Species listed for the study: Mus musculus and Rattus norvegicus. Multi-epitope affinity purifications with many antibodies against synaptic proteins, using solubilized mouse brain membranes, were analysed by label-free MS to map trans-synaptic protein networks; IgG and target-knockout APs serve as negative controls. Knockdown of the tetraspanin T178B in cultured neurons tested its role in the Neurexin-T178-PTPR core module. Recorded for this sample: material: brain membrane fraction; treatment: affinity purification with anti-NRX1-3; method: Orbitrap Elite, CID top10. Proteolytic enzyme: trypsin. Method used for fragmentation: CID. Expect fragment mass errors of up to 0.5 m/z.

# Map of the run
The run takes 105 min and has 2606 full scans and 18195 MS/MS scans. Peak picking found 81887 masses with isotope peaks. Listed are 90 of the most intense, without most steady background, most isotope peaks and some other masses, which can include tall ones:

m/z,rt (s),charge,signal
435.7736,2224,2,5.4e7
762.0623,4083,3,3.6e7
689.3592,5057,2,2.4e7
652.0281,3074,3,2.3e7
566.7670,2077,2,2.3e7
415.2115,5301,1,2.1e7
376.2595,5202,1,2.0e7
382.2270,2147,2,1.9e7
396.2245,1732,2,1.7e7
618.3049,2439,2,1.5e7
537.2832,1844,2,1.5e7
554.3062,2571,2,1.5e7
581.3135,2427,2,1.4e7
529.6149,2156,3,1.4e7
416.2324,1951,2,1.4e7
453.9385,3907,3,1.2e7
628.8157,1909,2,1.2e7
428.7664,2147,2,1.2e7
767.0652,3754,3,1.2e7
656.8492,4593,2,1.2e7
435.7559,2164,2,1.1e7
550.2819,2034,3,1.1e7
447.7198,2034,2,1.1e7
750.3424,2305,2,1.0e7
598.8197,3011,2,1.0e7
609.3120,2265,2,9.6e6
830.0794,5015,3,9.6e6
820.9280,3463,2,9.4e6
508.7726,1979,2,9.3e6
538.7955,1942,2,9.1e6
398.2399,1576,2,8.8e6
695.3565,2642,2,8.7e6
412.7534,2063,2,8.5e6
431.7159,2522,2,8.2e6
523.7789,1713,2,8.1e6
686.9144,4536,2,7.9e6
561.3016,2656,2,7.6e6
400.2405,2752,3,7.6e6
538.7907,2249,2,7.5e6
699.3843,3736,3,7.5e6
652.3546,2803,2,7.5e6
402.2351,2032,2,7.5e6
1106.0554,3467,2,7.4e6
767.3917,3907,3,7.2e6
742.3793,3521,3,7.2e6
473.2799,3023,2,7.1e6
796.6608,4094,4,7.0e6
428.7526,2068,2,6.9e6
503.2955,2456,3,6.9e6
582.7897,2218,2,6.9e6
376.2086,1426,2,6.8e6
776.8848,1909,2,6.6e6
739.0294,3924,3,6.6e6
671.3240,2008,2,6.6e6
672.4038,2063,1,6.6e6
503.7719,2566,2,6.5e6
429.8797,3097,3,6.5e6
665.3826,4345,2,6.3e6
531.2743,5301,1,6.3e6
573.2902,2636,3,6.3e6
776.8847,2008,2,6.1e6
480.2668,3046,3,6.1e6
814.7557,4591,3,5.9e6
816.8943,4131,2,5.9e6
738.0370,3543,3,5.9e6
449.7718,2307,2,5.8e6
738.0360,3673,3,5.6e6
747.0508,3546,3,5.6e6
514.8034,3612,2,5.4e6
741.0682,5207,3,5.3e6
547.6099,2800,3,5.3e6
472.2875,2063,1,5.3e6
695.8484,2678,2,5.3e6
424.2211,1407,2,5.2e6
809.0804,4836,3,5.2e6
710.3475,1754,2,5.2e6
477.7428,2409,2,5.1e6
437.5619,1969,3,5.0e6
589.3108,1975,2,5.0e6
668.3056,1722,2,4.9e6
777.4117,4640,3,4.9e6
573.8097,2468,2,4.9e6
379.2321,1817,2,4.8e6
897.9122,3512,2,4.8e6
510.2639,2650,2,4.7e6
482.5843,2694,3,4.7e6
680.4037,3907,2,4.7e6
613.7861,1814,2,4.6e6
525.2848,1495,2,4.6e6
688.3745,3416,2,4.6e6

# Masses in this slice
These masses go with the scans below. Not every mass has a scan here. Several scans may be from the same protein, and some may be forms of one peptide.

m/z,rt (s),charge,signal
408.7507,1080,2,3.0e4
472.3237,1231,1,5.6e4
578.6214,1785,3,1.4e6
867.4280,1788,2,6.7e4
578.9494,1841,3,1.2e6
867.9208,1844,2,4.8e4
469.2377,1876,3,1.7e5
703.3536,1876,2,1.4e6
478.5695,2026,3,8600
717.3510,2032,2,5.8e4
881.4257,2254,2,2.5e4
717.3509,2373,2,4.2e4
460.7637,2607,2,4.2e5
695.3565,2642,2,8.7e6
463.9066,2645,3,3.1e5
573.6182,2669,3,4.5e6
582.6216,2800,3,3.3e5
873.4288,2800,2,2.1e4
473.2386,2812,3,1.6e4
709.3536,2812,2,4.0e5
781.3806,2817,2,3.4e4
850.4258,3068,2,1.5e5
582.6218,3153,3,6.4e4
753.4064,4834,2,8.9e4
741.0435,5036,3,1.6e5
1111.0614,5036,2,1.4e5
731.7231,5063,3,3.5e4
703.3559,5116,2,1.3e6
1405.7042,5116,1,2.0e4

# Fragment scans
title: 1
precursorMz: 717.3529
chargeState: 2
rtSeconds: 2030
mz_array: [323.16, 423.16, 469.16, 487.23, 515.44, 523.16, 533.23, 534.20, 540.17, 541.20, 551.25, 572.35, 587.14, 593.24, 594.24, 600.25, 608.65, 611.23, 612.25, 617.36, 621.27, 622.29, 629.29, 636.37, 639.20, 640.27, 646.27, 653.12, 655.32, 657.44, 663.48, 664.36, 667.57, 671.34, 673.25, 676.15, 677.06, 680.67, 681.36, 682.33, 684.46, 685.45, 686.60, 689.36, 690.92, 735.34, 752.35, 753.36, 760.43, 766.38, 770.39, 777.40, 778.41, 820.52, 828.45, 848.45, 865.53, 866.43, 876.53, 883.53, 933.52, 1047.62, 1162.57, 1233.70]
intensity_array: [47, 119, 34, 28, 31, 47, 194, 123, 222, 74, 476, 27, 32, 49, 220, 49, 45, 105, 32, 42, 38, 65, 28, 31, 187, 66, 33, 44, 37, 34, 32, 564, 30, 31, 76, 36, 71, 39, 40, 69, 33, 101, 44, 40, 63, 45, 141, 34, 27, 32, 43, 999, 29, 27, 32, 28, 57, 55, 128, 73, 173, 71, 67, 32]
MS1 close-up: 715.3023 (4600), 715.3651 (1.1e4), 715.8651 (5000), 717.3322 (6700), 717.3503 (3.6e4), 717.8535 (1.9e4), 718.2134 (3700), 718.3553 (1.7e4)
Labelled peaks: y3 (423.16), y4 (551.25), y5 (664.36), y6 (777.40), y7 (876.53), y8 (933.52), y9 (1047.62), y10 (1162.57), y11 (1233.70), y11²⁺ (617.36), b7 (657.44), b8 (770.39), b9 (883.53), y4-H2O (533.23), y5-H2O (646.27), y6-NH3 (760.43), b6-H2O (540.17), b7-H2O (639.20), b8-H2O (752.35), b9-H2O (865.53), a7 (629.29), y6 isotope (778.41)
ID: EAAS[Formyl]NGVLIQM[Oxidation]EK
Conf.: probable
Protein: Cerebellin-1 (Cbln1, Q9R171)

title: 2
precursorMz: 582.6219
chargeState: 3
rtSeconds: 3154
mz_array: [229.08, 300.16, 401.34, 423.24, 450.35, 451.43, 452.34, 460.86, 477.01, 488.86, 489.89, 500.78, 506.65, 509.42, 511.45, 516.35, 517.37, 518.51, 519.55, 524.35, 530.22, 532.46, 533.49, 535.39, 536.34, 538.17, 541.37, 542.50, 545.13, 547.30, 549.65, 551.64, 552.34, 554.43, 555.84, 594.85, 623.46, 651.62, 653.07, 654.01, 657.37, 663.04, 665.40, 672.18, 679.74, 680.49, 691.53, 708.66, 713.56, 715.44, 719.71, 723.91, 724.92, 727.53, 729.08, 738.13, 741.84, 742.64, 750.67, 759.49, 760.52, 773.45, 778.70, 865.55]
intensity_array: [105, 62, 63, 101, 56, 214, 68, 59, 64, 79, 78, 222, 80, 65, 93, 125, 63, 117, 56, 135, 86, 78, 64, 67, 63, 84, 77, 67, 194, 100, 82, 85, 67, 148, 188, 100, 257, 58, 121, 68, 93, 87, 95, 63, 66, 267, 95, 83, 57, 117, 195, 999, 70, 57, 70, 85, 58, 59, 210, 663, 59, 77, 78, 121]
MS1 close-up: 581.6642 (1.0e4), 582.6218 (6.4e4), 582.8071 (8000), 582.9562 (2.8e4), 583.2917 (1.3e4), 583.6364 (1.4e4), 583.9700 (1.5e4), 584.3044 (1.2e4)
Labelled peaks: y8²⁺ (488.86), y10²⁺ (594.85), y11²⁺ (623.46), y12²⁺ (680.49), y13²⁺ (723.91), y14²⁺ (759.49), b2 (229.08), b3 (300.16), b7 (657.37), b14²⁺ (729.08), b13-H2O²⁺ (691.53)
ID: [Formyl]-EAASNGVLIQMEKGDR
Conf.: favoured
Protein: Cerebellin-1 (Cbln1, Q9R171), if the peptide is right

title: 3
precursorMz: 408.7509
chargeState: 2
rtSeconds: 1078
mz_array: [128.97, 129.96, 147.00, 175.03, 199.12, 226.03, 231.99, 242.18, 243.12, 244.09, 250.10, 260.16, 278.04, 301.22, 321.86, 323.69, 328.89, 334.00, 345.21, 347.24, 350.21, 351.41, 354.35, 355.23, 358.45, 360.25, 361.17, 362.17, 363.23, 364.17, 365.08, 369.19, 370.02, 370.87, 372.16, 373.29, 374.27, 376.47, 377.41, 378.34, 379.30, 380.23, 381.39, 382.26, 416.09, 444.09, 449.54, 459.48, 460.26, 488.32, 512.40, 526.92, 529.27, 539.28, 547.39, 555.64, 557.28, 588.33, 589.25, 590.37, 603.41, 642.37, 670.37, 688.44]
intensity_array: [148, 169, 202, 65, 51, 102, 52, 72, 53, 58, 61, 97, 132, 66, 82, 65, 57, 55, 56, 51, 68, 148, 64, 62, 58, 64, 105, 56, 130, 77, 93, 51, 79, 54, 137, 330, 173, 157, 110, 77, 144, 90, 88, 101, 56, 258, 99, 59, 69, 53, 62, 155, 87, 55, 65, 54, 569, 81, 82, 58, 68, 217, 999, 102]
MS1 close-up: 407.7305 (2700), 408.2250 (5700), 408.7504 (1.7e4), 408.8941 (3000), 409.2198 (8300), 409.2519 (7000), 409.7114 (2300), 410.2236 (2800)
Labelled peaks: y1 (147.00), y2 (260.16), y3 (373.29), b2 (244.09), b5 (557.28), b6 (670.37), y2-H2O (242.18), b2-H2O (226.03), b5-H2O (539.28), a3 (345.21), a1 or y1-H2O (128.97), b4 or y4 (444.09), y6-H2O or a6 (642.37)
ID: RSEALLK
Conf.: probable
Protein: Intron Large complex component GCFC2 (Gcfc2, Q8BKT3) (or a close relative)

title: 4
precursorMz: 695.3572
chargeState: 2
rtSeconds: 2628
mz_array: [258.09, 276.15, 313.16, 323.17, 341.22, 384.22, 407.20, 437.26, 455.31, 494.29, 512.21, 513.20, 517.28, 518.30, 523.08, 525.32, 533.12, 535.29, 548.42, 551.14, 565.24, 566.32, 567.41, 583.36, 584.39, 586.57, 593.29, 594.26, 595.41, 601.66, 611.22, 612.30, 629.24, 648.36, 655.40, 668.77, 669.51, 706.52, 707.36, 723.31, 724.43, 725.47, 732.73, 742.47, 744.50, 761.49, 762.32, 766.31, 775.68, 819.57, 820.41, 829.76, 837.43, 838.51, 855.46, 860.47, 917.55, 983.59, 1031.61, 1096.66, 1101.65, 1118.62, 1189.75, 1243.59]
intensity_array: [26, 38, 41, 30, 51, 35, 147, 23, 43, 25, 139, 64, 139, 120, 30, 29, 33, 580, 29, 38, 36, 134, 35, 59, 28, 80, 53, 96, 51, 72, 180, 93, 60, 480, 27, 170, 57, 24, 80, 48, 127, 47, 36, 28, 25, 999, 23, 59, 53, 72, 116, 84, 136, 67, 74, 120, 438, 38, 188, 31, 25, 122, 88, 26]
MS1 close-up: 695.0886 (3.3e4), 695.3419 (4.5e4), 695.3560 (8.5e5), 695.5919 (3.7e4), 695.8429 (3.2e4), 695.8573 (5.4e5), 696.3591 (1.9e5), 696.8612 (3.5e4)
Labelled peaks: y2 (276.15), y3 (407.20), y4 (535.29), y5 (648.36), y6 (761.49), y7 (860.47), y8 (917.55), y9 (1031.61), y10 (1118.62), y11 (1189.75), b7 (629.24), b8 (742.47), b9 (855.46), b10 (983.59), b12 (1243.59), y2-H2O (258.09), y4-H2O (517.28), y6-NH3 (744.50), y10-NH3 (1101.65), y11-H2O²⁺ (586.57), b4-H2O (341.22), b5-H2O (455.31), b6-H2O (512.21), b7-H2O (611.22), b8-H2O (724.43), b9-H2O (837.43), b11-H2O (1096.66), y6 isotope (762.32)
ID: EAASNGVLIQMEK
Conf.: secure
Protein: Cerebellin-1 (Cbln1, Q9R171)

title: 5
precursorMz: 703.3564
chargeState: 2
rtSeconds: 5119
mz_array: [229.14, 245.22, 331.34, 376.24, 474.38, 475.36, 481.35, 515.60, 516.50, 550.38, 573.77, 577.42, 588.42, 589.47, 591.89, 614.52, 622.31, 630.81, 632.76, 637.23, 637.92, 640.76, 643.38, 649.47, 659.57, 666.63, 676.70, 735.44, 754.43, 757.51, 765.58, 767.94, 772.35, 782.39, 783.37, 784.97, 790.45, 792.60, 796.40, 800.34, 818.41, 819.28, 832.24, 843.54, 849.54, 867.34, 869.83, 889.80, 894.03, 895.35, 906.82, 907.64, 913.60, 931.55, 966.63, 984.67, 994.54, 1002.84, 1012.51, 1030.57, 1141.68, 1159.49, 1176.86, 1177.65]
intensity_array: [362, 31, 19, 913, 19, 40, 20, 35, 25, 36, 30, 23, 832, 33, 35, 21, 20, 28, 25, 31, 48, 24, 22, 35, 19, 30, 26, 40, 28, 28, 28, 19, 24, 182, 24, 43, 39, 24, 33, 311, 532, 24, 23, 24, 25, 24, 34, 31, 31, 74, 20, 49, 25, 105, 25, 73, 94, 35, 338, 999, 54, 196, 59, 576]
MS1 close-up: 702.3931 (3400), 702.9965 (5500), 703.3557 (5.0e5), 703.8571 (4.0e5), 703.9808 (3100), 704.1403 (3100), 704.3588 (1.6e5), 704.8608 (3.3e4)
Labelled peaks: y2 (229.14), y3 (376.24), y4 (475.36), y5 (588.42), y6 (735.44), y7 (792.60), y8 (907.64), b7 (818.41), b8 (931.55), b9 (1030.57), b10 (1177.65), b4-H2O (481.35), b7-H2O (800.34), b9-H2O (1012.51), b10-H2O (1159.49), a6 (643.38), a7 (790.45), y5 isotope (589.47), b7 isotope (819.28)
ID: YSTFS[Formyl]GFLVFPL
Conf.: probable
Protein: Cerebellin-1 (Cbln1, Q9R171) (or a close relative)

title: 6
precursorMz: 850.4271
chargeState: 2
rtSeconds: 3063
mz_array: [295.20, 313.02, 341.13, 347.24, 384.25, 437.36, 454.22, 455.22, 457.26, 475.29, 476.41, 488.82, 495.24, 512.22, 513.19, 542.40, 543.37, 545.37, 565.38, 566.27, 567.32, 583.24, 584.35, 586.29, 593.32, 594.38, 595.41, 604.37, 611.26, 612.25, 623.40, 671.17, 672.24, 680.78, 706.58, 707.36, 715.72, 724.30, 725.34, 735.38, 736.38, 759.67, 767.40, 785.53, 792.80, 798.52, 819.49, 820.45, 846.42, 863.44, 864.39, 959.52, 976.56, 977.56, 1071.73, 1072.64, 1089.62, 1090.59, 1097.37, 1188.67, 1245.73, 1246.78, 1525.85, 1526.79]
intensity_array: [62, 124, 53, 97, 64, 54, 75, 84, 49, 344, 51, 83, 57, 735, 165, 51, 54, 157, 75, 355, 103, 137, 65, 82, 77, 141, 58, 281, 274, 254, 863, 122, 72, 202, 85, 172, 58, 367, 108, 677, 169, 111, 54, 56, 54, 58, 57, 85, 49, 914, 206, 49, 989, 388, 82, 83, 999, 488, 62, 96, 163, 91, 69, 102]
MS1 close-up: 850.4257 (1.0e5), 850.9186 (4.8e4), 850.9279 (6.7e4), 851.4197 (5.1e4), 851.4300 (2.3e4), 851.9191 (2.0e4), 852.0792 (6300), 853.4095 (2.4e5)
Labelled peaks: y3 (347.24), y4 (475.29), y5 (604.37), y6 (735.38), y7 (863.44), y8 (976.56), y8²⁺ (488.82), y9 (1089.62), y9²⁺ (545.37), y10 (1188.67), y11 (1245.73), y11²⁺ (623.40), b4 (341.13), b5 (455.22), b6 (512.22), b7 (611.26), b8 (724.30), b15 (1525.85), y4-H2O (457.26), y5-H2O (586.29), y7-NH3 (846.42), y8-NH3 (959.52), y9-NH3 (1072.64), b6-NH3 (495.24), b7-H2O (593.32), b7-NH3 (594.38), b8-NH3 (707.36), b9-H2O (819.49), b9-NH3 (820.45), a7 (583.24), y4 isotope (476.41), b6 isotope (513.19), b7-NH3 isotope (595.41), b8 isotope (725.34), y6 isotope (736.38), y7 isotope (864.39), y8 isotope (977.56), y9 isotope (1090.59), y11 isotope (1246.78)
ID: EAAS[Dehydrated]NGVLIQMEKGDR
Conf.: uncertain
Also possible: E[Dehydrated]AASNGVLIQMEKGDR (uncertain)
Too few site-determining ions to place the modification firmly.
Protein: Cerebellin-1 (Cbln1, Q9R171)

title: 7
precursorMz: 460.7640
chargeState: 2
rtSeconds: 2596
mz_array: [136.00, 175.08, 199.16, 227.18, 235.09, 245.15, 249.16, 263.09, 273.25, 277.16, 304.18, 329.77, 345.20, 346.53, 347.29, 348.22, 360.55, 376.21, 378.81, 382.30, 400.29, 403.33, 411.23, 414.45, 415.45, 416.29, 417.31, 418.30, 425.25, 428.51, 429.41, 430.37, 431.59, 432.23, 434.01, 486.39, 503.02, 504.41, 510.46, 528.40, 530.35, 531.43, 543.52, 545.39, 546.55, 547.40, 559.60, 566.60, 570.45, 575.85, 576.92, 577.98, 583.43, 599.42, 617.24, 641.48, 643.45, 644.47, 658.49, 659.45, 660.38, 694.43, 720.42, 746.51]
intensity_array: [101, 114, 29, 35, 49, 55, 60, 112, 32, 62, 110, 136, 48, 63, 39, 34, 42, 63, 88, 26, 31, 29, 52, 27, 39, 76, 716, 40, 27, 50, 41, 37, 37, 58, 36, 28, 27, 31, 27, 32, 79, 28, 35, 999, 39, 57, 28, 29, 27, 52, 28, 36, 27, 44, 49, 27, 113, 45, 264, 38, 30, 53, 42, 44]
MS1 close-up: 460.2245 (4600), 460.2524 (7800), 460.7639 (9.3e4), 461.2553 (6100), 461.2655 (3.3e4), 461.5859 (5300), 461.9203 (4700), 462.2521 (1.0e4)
Labelled peaks: y1 (175.08), y2 (304.18), y3 (417.31), y4 (545.39), y5 (658.49), y5²⁺ (329.77), b2 (263.09), b3 (376.21), b6 (746.51), b2-H2O (245.15), b4-H2O (486.39), b5-H2O (599.42), a2 (235.09), Imm-Y (136.00), y3 isotope (418.30), y4 isotope (546.55), y5 isotope (659.45)
ID: [Formyl]-AYLKLER
Conf.: probable
Protein: Cerebellin-1 (Cbln1, Q9R171)

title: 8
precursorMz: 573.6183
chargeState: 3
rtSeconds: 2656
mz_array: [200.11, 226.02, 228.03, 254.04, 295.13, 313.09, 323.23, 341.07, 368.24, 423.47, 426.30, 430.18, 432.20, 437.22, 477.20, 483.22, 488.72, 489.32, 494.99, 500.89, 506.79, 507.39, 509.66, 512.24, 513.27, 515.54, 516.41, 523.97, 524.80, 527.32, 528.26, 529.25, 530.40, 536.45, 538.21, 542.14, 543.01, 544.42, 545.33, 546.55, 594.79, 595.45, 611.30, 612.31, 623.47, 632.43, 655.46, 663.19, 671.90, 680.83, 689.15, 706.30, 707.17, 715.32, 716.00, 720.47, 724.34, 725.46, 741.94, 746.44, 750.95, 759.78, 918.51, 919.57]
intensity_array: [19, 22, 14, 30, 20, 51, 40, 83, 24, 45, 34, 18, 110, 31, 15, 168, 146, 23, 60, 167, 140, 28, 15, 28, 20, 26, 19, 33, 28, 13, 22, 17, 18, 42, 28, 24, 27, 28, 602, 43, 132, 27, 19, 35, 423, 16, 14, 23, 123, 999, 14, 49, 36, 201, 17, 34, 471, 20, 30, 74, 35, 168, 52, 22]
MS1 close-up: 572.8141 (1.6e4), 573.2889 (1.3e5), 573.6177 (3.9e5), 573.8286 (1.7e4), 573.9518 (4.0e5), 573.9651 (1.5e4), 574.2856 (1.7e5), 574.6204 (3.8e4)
Labelled peaks: y7²⁺ (432.20), y8²⁺ (488.72), y9²⁺ (545.33), y10²⁺ (594.79), y11²⁺ (623.47), y12²⁺ (680.83), y13²⁺ (724.34), y13³⁺ (483.22), y14²⁺ (759.78), y12-H2O²⁺ (671.90), b4-H2O (341.07), b7-H2O (612.31), b14²⁺ or y13-H2O²⁺ (715.32)
ID: EAASN[Deamidated]GVLIQMEKGDR
Conf.: favoured
Protein: Cerebellin-1 (Cbln1, Q9R171), if the peptide is right

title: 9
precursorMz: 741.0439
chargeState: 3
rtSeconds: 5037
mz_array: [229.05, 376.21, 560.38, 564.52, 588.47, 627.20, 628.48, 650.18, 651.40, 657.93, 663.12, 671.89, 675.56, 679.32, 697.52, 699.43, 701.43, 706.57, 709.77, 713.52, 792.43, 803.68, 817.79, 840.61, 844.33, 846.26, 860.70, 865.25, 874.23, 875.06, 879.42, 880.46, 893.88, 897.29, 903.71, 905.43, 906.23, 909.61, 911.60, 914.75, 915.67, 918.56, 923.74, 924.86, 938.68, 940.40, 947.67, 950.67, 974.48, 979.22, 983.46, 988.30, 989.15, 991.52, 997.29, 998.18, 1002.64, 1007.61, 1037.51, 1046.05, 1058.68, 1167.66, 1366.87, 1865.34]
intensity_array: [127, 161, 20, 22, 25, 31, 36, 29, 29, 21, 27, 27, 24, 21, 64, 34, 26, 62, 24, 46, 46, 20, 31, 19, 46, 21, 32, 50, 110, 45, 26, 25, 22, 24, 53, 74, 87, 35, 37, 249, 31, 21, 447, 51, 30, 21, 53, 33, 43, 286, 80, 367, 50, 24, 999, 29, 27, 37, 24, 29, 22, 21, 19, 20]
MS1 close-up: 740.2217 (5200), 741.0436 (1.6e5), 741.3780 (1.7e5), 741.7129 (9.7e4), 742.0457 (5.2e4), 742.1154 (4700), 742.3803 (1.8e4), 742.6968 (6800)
Relative to scan 5, this peptide measures about 815.41 Da heavier. The peaks in common include that scan's y2, y3, y5 and y7.
Labelled peaks: y2 (229.05), y3 (376.21), y5 (588.47), y7 (792.43), y8 (879.42), y16²⁺ (903.71), b8 (844.33), b9 (1007.61), b12²⁺ (671.89), b16²⁺ (874.23), b17²⁺ (923.74), b18²⁺ (997.29), b17-H2O²⁺ (914.75), b18-H2O²⁺ (988.30)
ID: GNLMGGWKYSTFSGFLVFPL
Conf.: secure
Protein: Cerebellin-1 (Cbln1, Q9R171) (or a close relative)

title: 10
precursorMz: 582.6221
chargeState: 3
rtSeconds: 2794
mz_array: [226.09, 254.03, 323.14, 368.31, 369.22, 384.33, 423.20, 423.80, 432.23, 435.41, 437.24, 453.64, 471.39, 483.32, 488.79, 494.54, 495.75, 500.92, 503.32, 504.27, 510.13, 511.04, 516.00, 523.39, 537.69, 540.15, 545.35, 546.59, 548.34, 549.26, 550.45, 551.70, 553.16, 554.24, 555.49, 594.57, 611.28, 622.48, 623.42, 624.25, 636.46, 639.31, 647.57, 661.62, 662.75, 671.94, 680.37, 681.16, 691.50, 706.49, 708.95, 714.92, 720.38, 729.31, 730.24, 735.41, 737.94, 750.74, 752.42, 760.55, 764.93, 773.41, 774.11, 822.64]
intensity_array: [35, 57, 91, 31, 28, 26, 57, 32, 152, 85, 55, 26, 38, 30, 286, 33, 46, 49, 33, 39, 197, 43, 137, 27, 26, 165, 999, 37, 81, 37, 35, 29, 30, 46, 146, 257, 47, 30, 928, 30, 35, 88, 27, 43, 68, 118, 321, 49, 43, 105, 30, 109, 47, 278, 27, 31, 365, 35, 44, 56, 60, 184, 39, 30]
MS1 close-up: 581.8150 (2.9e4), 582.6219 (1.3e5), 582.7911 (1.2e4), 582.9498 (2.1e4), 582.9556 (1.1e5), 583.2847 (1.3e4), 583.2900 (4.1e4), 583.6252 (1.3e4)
Labelled peaks: y6 (735.41), y7²⁺ (432.23), y8²⁺ (488.79), y9²⁺ (545.35), y11²⁺ (623.42), y12²⁺ (680.37), y13²⁺ (737.94), y14²⁺ (773.41), y14³⁺ (516.00), b6-H2O (540.15), b7-H2O (639.31)
ID: EAAS[Formyl]NGVLIQMEKGDR
Conf.: probable
Protein: Cerebellin-1 (Cbln1, Q9R171)

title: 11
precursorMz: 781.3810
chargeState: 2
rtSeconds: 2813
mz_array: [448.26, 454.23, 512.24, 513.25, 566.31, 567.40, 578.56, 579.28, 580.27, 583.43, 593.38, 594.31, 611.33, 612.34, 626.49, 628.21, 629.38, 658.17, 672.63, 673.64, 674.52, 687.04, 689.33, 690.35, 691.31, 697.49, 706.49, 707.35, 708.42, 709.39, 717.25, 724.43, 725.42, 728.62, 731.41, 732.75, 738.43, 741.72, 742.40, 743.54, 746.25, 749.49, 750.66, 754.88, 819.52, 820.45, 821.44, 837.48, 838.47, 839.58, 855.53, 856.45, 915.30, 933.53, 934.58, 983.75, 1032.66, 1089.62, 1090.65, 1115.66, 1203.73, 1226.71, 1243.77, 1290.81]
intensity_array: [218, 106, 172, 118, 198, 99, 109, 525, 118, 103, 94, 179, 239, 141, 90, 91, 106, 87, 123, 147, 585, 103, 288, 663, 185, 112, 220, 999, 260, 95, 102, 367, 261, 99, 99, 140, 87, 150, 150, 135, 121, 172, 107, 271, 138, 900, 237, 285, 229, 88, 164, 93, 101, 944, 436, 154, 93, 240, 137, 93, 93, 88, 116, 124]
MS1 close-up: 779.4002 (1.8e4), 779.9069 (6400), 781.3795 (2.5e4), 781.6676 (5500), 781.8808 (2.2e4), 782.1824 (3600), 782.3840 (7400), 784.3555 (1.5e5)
Compared with scan 4, the neutral mass is about 172.05 Da heavier. Recurring here: that scan's b7, b8, b9 and b12. Shifted by that mass: that scan's y2 to 448.26 (y4 here), y3 to 579.28 (y5 here), y4 to 707.35 (y6 here), y5 to 820.45 (y7 here), y6 to 933.53 (y8 here).
Labelled peaks: y4 (448.26), y5 (579.28), y6 (707.35), y7 (820.45), y8 (933.53), y9 (1032.66), y10 (1089.62), y11 (1203.73), y12 (1290.81), b7 (629.38), b8 (742.40), b9 (855.53), b12 (1243.77), y6-H2O (689.33), y6-NH3 (690.35), b6-H2O (512.24), b7-H2O (611.33), b8-H2O (724.43), b9-H2O (837.48), y5 isotope (580.27), y6-NH3 isotope (691.31), y6 isotope (708.42), y7 isotope (821.44), b9 isotope (856.45), y8 isotope (934.58), y10 isotope (1090.65)
ID: EAASNGVLIQMEKGD
Conf.: secure
Protein: Cerebellin-1 (Cbln1, Q9R171)

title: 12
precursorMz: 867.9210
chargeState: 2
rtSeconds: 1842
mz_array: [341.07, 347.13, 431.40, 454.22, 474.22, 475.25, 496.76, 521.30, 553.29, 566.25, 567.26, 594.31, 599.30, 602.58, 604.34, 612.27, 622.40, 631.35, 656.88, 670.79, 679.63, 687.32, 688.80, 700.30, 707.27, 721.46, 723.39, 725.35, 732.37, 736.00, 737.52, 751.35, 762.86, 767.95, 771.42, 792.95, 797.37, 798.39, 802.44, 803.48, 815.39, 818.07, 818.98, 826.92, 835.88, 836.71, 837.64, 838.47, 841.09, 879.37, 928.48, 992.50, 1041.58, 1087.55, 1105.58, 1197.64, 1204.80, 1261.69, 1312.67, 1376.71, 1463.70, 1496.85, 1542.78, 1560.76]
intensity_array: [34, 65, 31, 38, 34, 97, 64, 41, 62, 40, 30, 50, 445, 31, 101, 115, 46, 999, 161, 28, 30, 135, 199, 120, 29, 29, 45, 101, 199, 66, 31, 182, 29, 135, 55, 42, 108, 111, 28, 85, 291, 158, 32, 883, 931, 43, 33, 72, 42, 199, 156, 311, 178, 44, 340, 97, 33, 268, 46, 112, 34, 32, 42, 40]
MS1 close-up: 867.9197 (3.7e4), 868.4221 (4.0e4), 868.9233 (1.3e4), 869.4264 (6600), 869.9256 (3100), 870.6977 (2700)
Labelled peaks: y3 (347.13), y4 (475.25), y5 (604.34), y6 (751.35), y7 (879.37), y8 (992.50), y8²⁺ (496.76), y9 (1105.58), y9²⁺ (553.29), y10 (1204.80), y11 (1261.69), y11²⁺ (631.35), y12 (1376.71), y12²⁺ (688.80), y13 (1463.70), y13²⁺ (732.37), y14²⁺ (767.95), y15²⁺ (803.48), b5 (474.22), b15 (1560.76), y9-H2O (1087.55), b4-H2O (341.07), b7-H2O (612.27), b8-H2O (725.35), b9-H2O (838.47), b15-H2O (1542.78)
ID: EAASN[Deamidated]GVLIQM[Oxidation]EKGDR
Conf.: secure
Protein: Cerebellin-1 (Cbln1, Q9R171)

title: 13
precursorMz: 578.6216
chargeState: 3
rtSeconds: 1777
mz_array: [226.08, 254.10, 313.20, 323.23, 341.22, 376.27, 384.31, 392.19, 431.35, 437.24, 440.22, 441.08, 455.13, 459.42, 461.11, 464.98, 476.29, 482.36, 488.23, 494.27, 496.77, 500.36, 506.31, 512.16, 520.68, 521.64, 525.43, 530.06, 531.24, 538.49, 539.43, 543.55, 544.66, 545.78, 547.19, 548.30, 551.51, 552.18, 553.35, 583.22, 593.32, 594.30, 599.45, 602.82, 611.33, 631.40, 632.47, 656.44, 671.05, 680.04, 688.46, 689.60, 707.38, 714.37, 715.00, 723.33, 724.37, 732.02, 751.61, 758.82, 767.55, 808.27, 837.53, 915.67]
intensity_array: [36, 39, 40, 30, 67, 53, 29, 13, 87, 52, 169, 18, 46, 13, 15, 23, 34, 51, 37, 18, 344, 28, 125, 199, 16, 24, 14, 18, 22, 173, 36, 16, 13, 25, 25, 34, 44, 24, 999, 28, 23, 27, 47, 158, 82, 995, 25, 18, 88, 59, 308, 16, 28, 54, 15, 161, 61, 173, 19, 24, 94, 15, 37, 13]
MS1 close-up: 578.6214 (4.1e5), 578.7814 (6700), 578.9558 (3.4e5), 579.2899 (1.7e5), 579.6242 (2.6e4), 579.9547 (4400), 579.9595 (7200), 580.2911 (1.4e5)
Against scan 12, this peptide measures about 0.98 Da lighter. The peaks in common include scan 12's y8²⁺, y9²⁺, y11²⁺, y12²⁺, y13²⁺ and y14²⁺.
Labelled peaks: y7²⁺ (440.22), y8²⁺ (496.77), y9²⁺ (553.35), y10²⁺ (602.82), y11²⁺ (631.40), y12²⁺ (688.46), y13²⁺ (732.02), y14²⁺ (767.55), b3-H2O (254.10), b4-H2O (341.22), b7-H2O (611.33), y14-H2O³⁺ or y14-NH3³⁺ (506.31), b6-H2O or y14³⁺ (512.16)
ID: EAASNGVLIQM[Oxidation]EKGDR
Conf.: secure
Protein: Cerebellin-1 (Cbln1, Q9R171)

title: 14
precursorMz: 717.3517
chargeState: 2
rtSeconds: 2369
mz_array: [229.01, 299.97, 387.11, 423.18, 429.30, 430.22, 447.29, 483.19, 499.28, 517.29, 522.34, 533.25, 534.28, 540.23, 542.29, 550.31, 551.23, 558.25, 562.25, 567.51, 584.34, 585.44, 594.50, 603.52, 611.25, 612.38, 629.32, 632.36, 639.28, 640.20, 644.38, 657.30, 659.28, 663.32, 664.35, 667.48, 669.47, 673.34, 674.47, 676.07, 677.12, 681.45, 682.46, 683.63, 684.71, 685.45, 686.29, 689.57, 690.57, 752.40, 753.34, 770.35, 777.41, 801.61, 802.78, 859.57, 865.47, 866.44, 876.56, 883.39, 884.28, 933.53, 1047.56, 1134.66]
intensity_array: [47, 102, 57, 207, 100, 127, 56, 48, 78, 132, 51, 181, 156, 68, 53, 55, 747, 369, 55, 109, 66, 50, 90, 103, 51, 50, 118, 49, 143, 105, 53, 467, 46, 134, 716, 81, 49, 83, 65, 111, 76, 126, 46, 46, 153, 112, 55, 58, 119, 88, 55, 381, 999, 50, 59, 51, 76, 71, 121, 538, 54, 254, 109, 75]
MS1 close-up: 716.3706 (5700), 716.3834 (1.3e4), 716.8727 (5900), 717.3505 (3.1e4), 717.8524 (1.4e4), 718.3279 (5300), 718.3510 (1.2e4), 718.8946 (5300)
Same precursor as scan 1, but 6 min later. A modification may sit on another residue here, which would move the fragments between the two sites. The peaks in common include that scan's b9, y3, y4, y5, y6, y7, y8 and y9.
Labelled peaks: y3 (423.18), y4 (551.23), y5 (664.35), y6 (777.41), y7 (876.56), y8 (933.53), y9 (1047.56), y10 (1134.66), y11²⁺ (603.52), b2 (229.01), b4 (387.11), b6 (558.25), b7 (657.30), b8 (770.35), b9 (883.39), y4-H2O (533.25), y7-NH3 (859.57), y11-H2O²⁺ (594.50), b5-H2O (483.19), b6-H2O (540.23), b7-H2O (639.28), b8-H2O (752.40), b9-H2O (865.47), a7 (629.32), b9 isotope (884.28)
ID: [Formyl]-EAASNGVLIQM[Oxidation]EK
Conf.: probable
Protein: Cerebellin-1 (Cbln1, Q9R171)

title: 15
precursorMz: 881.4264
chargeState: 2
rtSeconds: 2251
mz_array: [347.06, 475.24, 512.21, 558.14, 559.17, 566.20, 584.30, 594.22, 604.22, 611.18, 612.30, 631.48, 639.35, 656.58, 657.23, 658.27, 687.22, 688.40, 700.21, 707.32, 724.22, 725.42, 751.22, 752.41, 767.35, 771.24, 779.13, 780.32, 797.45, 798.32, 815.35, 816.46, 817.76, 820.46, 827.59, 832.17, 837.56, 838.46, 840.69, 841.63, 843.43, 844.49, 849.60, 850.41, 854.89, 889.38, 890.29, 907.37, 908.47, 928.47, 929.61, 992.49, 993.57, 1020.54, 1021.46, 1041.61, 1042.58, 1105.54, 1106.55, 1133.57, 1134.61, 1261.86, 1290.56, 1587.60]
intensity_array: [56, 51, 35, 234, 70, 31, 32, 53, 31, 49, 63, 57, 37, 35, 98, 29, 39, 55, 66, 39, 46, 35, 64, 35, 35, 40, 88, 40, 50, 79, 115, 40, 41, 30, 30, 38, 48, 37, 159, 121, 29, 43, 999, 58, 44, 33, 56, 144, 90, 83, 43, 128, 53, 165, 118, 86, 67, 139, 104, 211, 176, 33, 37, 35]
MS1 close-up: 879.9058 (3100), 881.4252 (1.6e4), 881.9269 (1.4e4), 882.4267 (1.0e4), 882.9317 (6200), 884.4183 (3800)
Labelled peaks: y3 (347.06), y4 (475.24), y5 (604.22), y6 (751.22), y8 (992.49), y9 (1105.54), y11²⁺ (631.48), y12²⁺ (688.40), y14²⁺ (767.35), b6 (558.14), b7 (657.23), b15 (1587.60), b7-H2O (639.35), b6 isotope (559.17), b7 isotope (658.27), y9 isotope (1106.55)
ID: [Formyl]-EAASNGVLIQM[Oxidation]EKGDR
Conf.: outside chance
Also possible: EAASNGVLIQM[Oxidation]EK[Formyl]GDR (outside chance)
Too few site-determining ions to place the modification firmly.
Protein: Cerebellin-1 (Cbln1, Q9R171), if the peptide is right

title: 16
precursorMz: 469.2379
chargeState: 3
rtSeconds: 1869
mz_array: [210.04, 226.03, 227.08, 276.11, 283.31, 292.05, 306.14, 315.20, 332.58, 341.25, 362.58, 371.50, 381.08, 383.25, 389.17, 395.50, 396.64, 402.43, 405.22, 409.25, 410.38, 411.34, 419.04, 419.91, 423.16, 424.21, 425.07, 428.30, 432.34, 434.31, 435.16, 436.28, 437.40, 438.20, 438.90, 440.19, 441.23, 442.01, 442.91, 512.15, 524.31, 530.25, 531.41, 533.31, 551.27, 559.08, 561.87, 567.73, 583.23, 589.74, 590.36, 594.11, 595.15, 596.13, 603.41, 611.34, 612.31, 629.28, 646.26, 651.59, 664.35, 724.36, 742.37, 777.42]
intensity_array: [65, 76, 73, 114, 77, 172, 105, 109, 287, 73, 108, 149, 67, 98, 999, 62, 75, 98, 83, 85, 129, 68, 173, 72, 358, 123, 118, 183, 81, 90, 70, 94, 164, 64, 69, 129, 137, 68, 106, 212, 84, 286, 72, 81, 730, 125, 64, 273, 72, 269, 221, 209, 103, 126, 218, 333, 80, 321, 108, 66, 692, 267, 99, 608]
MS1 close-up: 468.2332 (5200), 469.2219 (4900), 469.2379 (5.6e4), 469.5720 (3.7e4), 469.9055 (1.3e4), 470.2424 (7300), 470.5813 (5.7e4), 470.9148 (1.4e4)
Compared with scan 4, this peptide measures about 15.99 Da heavier. The peaks in common include that scan's b7 and b8. Moved by the same mass: scan 4's y3 to 423.16, y4 to 551.27, y5 to 664.35, y6 to 777.42.
Labelled peaks: y3 (423.16), y4 (551.27), y5 (664.35), y6 (777.42), y6²⁺ (389.17), y7²⁺ (438.90), y9²⁺ (524.31), y10²⁺ (567.73), y11²⁺ (603.41), b6 (530.25), b7 (629.28), b7²⁺ (315.20), b8 (742.37), b9²⁺ (428.30), y3-H2O (405.22), b4-H2O (341.25), b8-H2O (724.36), y2 or y4²⁺ (276.11), y3 isotope (424.21), b6 isotope (531.41)
ID: EAASNGVLIQM[Oxidation]EK
Conf.: secure
Protein: Cerebellin-1 (Cbln1, Q9R171)

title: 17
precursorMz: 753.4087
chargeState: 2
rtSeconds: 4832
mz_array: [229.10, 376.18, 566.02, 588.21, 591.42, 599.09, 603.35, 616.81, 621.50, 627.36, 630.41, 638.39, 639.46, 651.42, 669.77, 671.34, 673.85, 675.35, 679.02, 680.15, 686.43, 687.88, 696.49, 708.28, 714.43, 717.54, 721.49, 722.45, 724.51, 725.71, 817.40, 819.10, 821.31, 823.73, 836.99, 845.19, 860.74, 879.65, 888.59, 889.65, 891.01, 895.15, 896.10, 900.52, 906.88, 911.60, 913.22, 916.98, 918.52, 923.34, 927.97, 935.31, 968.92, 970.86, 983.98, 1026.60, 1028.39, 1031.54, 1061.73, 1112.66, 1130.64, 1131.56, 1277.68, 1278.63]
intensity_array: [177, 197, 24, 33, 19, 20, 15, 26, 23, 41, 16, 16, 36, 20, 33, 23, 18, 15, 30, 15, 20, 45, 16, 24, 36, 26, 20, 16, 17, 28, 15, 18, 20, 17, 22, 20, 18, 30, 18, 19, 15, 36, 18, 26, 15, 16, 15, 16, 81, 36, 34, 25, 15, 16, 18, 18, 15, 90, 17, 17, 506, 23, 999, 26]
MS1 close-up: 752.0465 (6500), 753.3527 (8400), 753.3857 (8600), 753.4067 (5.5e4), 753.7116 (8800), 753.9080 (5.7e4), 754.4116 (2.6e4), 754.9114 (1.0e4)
Compared with scan 9, this peptide measures about 715.31 Da lighter. Shared peaks include that scan's y2, y3, y5 and y8. Shifted by that mass, divided by the ion's charge: that scan's b17²⁺ to 566.02 (b10²⁺ here), b18²⁺ to 639.46 (b11²⁺ here).
Labelled peaks: y2 (229.10), y3 (376.18), y5 (588.21), y8 (879.65), b5 (627.36), b6 (714.43), b8 (918.52), b9 (1031.54), b10 (1130.64), b10²⁺ (566.02), b11 (1277.68), b11²⁺ (639.46), y6-H2O (717.54), b8-H2O (900.52), b10 isotope (1131.56), b11 isotope (1278.63)
ID: KYSTFSGFLVFPL
Conf.: secure
Protein: Cerebellin-1 (Cbln1, Q9R171) (or a close relative)

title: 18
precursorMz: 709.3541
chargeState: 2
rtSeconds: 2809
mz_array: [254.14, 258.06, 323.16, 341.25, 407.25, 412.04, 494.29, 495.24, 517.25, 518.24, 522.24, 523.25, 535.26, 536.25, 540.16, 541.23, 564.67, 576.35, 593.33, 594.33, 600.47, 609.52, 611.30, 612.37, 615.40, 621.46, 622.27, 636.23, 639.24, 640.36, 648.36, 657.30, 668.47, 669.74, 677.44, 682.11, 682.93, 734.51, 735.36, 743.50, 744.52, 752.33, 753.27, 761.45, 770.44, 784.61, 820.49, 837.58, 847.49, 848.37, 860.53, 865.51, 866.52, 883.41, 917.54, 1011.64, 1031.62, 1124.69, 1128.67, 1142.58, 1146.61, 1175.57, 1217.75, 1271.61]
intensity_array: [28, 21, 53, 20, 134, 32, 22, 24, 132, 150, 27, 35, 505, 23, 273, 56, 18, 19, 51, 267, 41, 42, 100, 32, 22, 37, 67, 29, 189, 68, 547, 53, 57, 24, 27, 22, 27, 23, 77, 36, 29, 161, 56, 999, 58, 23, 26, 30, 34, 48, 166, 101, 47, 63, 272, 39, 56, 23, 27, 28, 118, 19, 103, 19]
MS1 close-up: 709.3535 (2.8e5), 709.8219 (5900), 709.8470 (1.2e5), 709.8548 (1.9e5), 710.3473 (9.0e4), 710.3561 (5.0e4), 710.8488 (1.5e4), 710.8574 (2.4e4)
Relative to scan 14, this peptide measures about 16.00 Da lighter. The peaks in common include scan 14's b7, b8 and b9. Moved by the same mass: that scan's y3 to 407.25, y4 to 535.26, y5 to 648.36, y6 to 761.45, y7 to 860.53.
Labelled peaks: y3 (407.25), y4 (535.26), y5 (648.36), y6 (761.45), y7 (860.53), y8 (917.54), y9 (1031.62), y10 (1146.61), y11 (1217.75), y11²⁺ (609.52), b7 (657.30), b8 (770.44), b9 (883.41), b10 (1011.64), b11 (1142.58), y4-H2O (517.25), y4-NH3 (518.24), y6-H2O (743.50), y10-H2O (1128.67), b3-H2O (254.14), b6-H2O (540.16), b7-H2O (639.24), b8-H2O (752.33), b9-H2O (865.51), b11-H2O (1124.69), y4 isotope (536.25)
ID: EAAS[Formyl]NGVLIQMEK
Conf.: probable
Protein: Cerebellin-1 (Cbln1, Q9R171)

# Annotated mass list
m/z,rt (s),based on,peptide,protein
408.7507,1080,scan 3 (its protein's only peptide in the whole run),RSEALLK,Gcfc2 (or a close relative) (rests on one peptide)
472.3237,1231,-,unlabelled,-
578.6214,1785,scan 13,EAASNGVLIQM[Oxidation]EKGDR,Cbln1
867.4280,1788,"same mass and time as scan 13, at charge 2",EAASNGVLIQM[Oxidation]EKGDR,Cbln1
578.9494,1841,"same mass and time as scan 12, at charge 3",EAASN[Deamidated]GVLIQM[Oxidation]EKGDR,Cbln1
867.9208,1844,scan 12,EAASN[Deamidated]GVLIQM[Oxidation]EKGDR,Cbln1
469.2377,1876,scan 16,EAASNGVLIQM[Oxidation]EK,Cbln1
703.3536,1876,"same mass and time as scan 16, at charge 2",EAASNGVLIQM[Oxidation]EK,Cbln1
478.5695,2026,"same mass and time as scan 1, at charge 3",EAAS[Formyl]NGVLIQM[Oxidation]EK,Cbln1
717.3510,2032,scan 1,EAAS[Formyl]NGVLIQM[Oxidation]EK,Cbln1
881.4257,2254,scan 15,[Formyl]-EAASNGVLIQM[Oxidation]EKGDR (only a guess),"Cbln1, if the peptide is right"
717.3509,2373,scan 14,[Formyl]-EAASNGVLIQM[Oxidation]EK,Cbln1
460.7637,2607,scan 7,[Formyl]-AYLKLER,Cbln1
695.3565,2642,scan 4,EAASNGVLIQMEK,Cbln1
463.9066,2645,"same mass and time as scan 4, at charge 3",EAASNGVLIQMEK,Cbln1
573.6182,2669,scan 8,EAASN[Deamidated]GVLIQMEKGDR (uncertain),"Cbln1, if the peptide is right"
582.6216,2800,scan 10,EAAS[Formyl]NGVLIQMEKGDR,Cbln1
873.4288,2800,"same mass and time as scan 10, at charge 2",EAAS[Formyl]NGVLIQMEKGDR,Cbln1
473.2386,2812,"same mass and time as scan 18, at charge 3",EAAS[Formyl]NGVLIQMEK,Cbln1
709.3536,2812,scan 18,EAAS[Formyl]NGVLIQMEK,Cbln1
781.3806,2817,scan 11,EAASNGVLIQMEKGD,Cbln1
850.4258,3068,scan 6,EAAS[Dehydrated]NGVLIQMEKGDR (site uncertain),Cbln1
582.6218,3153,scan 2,[Formyl]-EAASNGVLIQMEKGDR (uncertain),"Cbln1, if the peptide is right"
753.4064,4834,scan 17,KYSTFSGFLVFPL,Cbln1 (or a close relative)
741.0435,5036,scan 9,GNLMGGWKYSTFSGFLVFPL,Cbln1 (or a close relative)
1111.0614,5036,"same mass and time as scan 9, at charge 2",GNLMGGWKYSTFSGFLVFPL,Cbln1 (or a close relative)
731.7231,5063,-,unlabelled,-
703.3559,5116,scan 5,YSTFS[Formyl]GFLVFPL,Cbln1 (or a close relative)
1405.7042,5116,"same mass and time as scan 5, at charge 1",YSTFS[Formyl]GFLVFPL,Cbln1 (or a close relative)

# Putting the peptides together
- Scans 1, 4, 5, 6, 7, 9, 10, 11, 12, 13, 14, 16, 17 and 18: 7 peptides of Cerebellin-1 (Cbln1, Q9R171). These scans cover residues 151-193 of its 193 residues. 3 of the peptides could also come from a close relative. Scans 2, 8 and 15 may belong here too.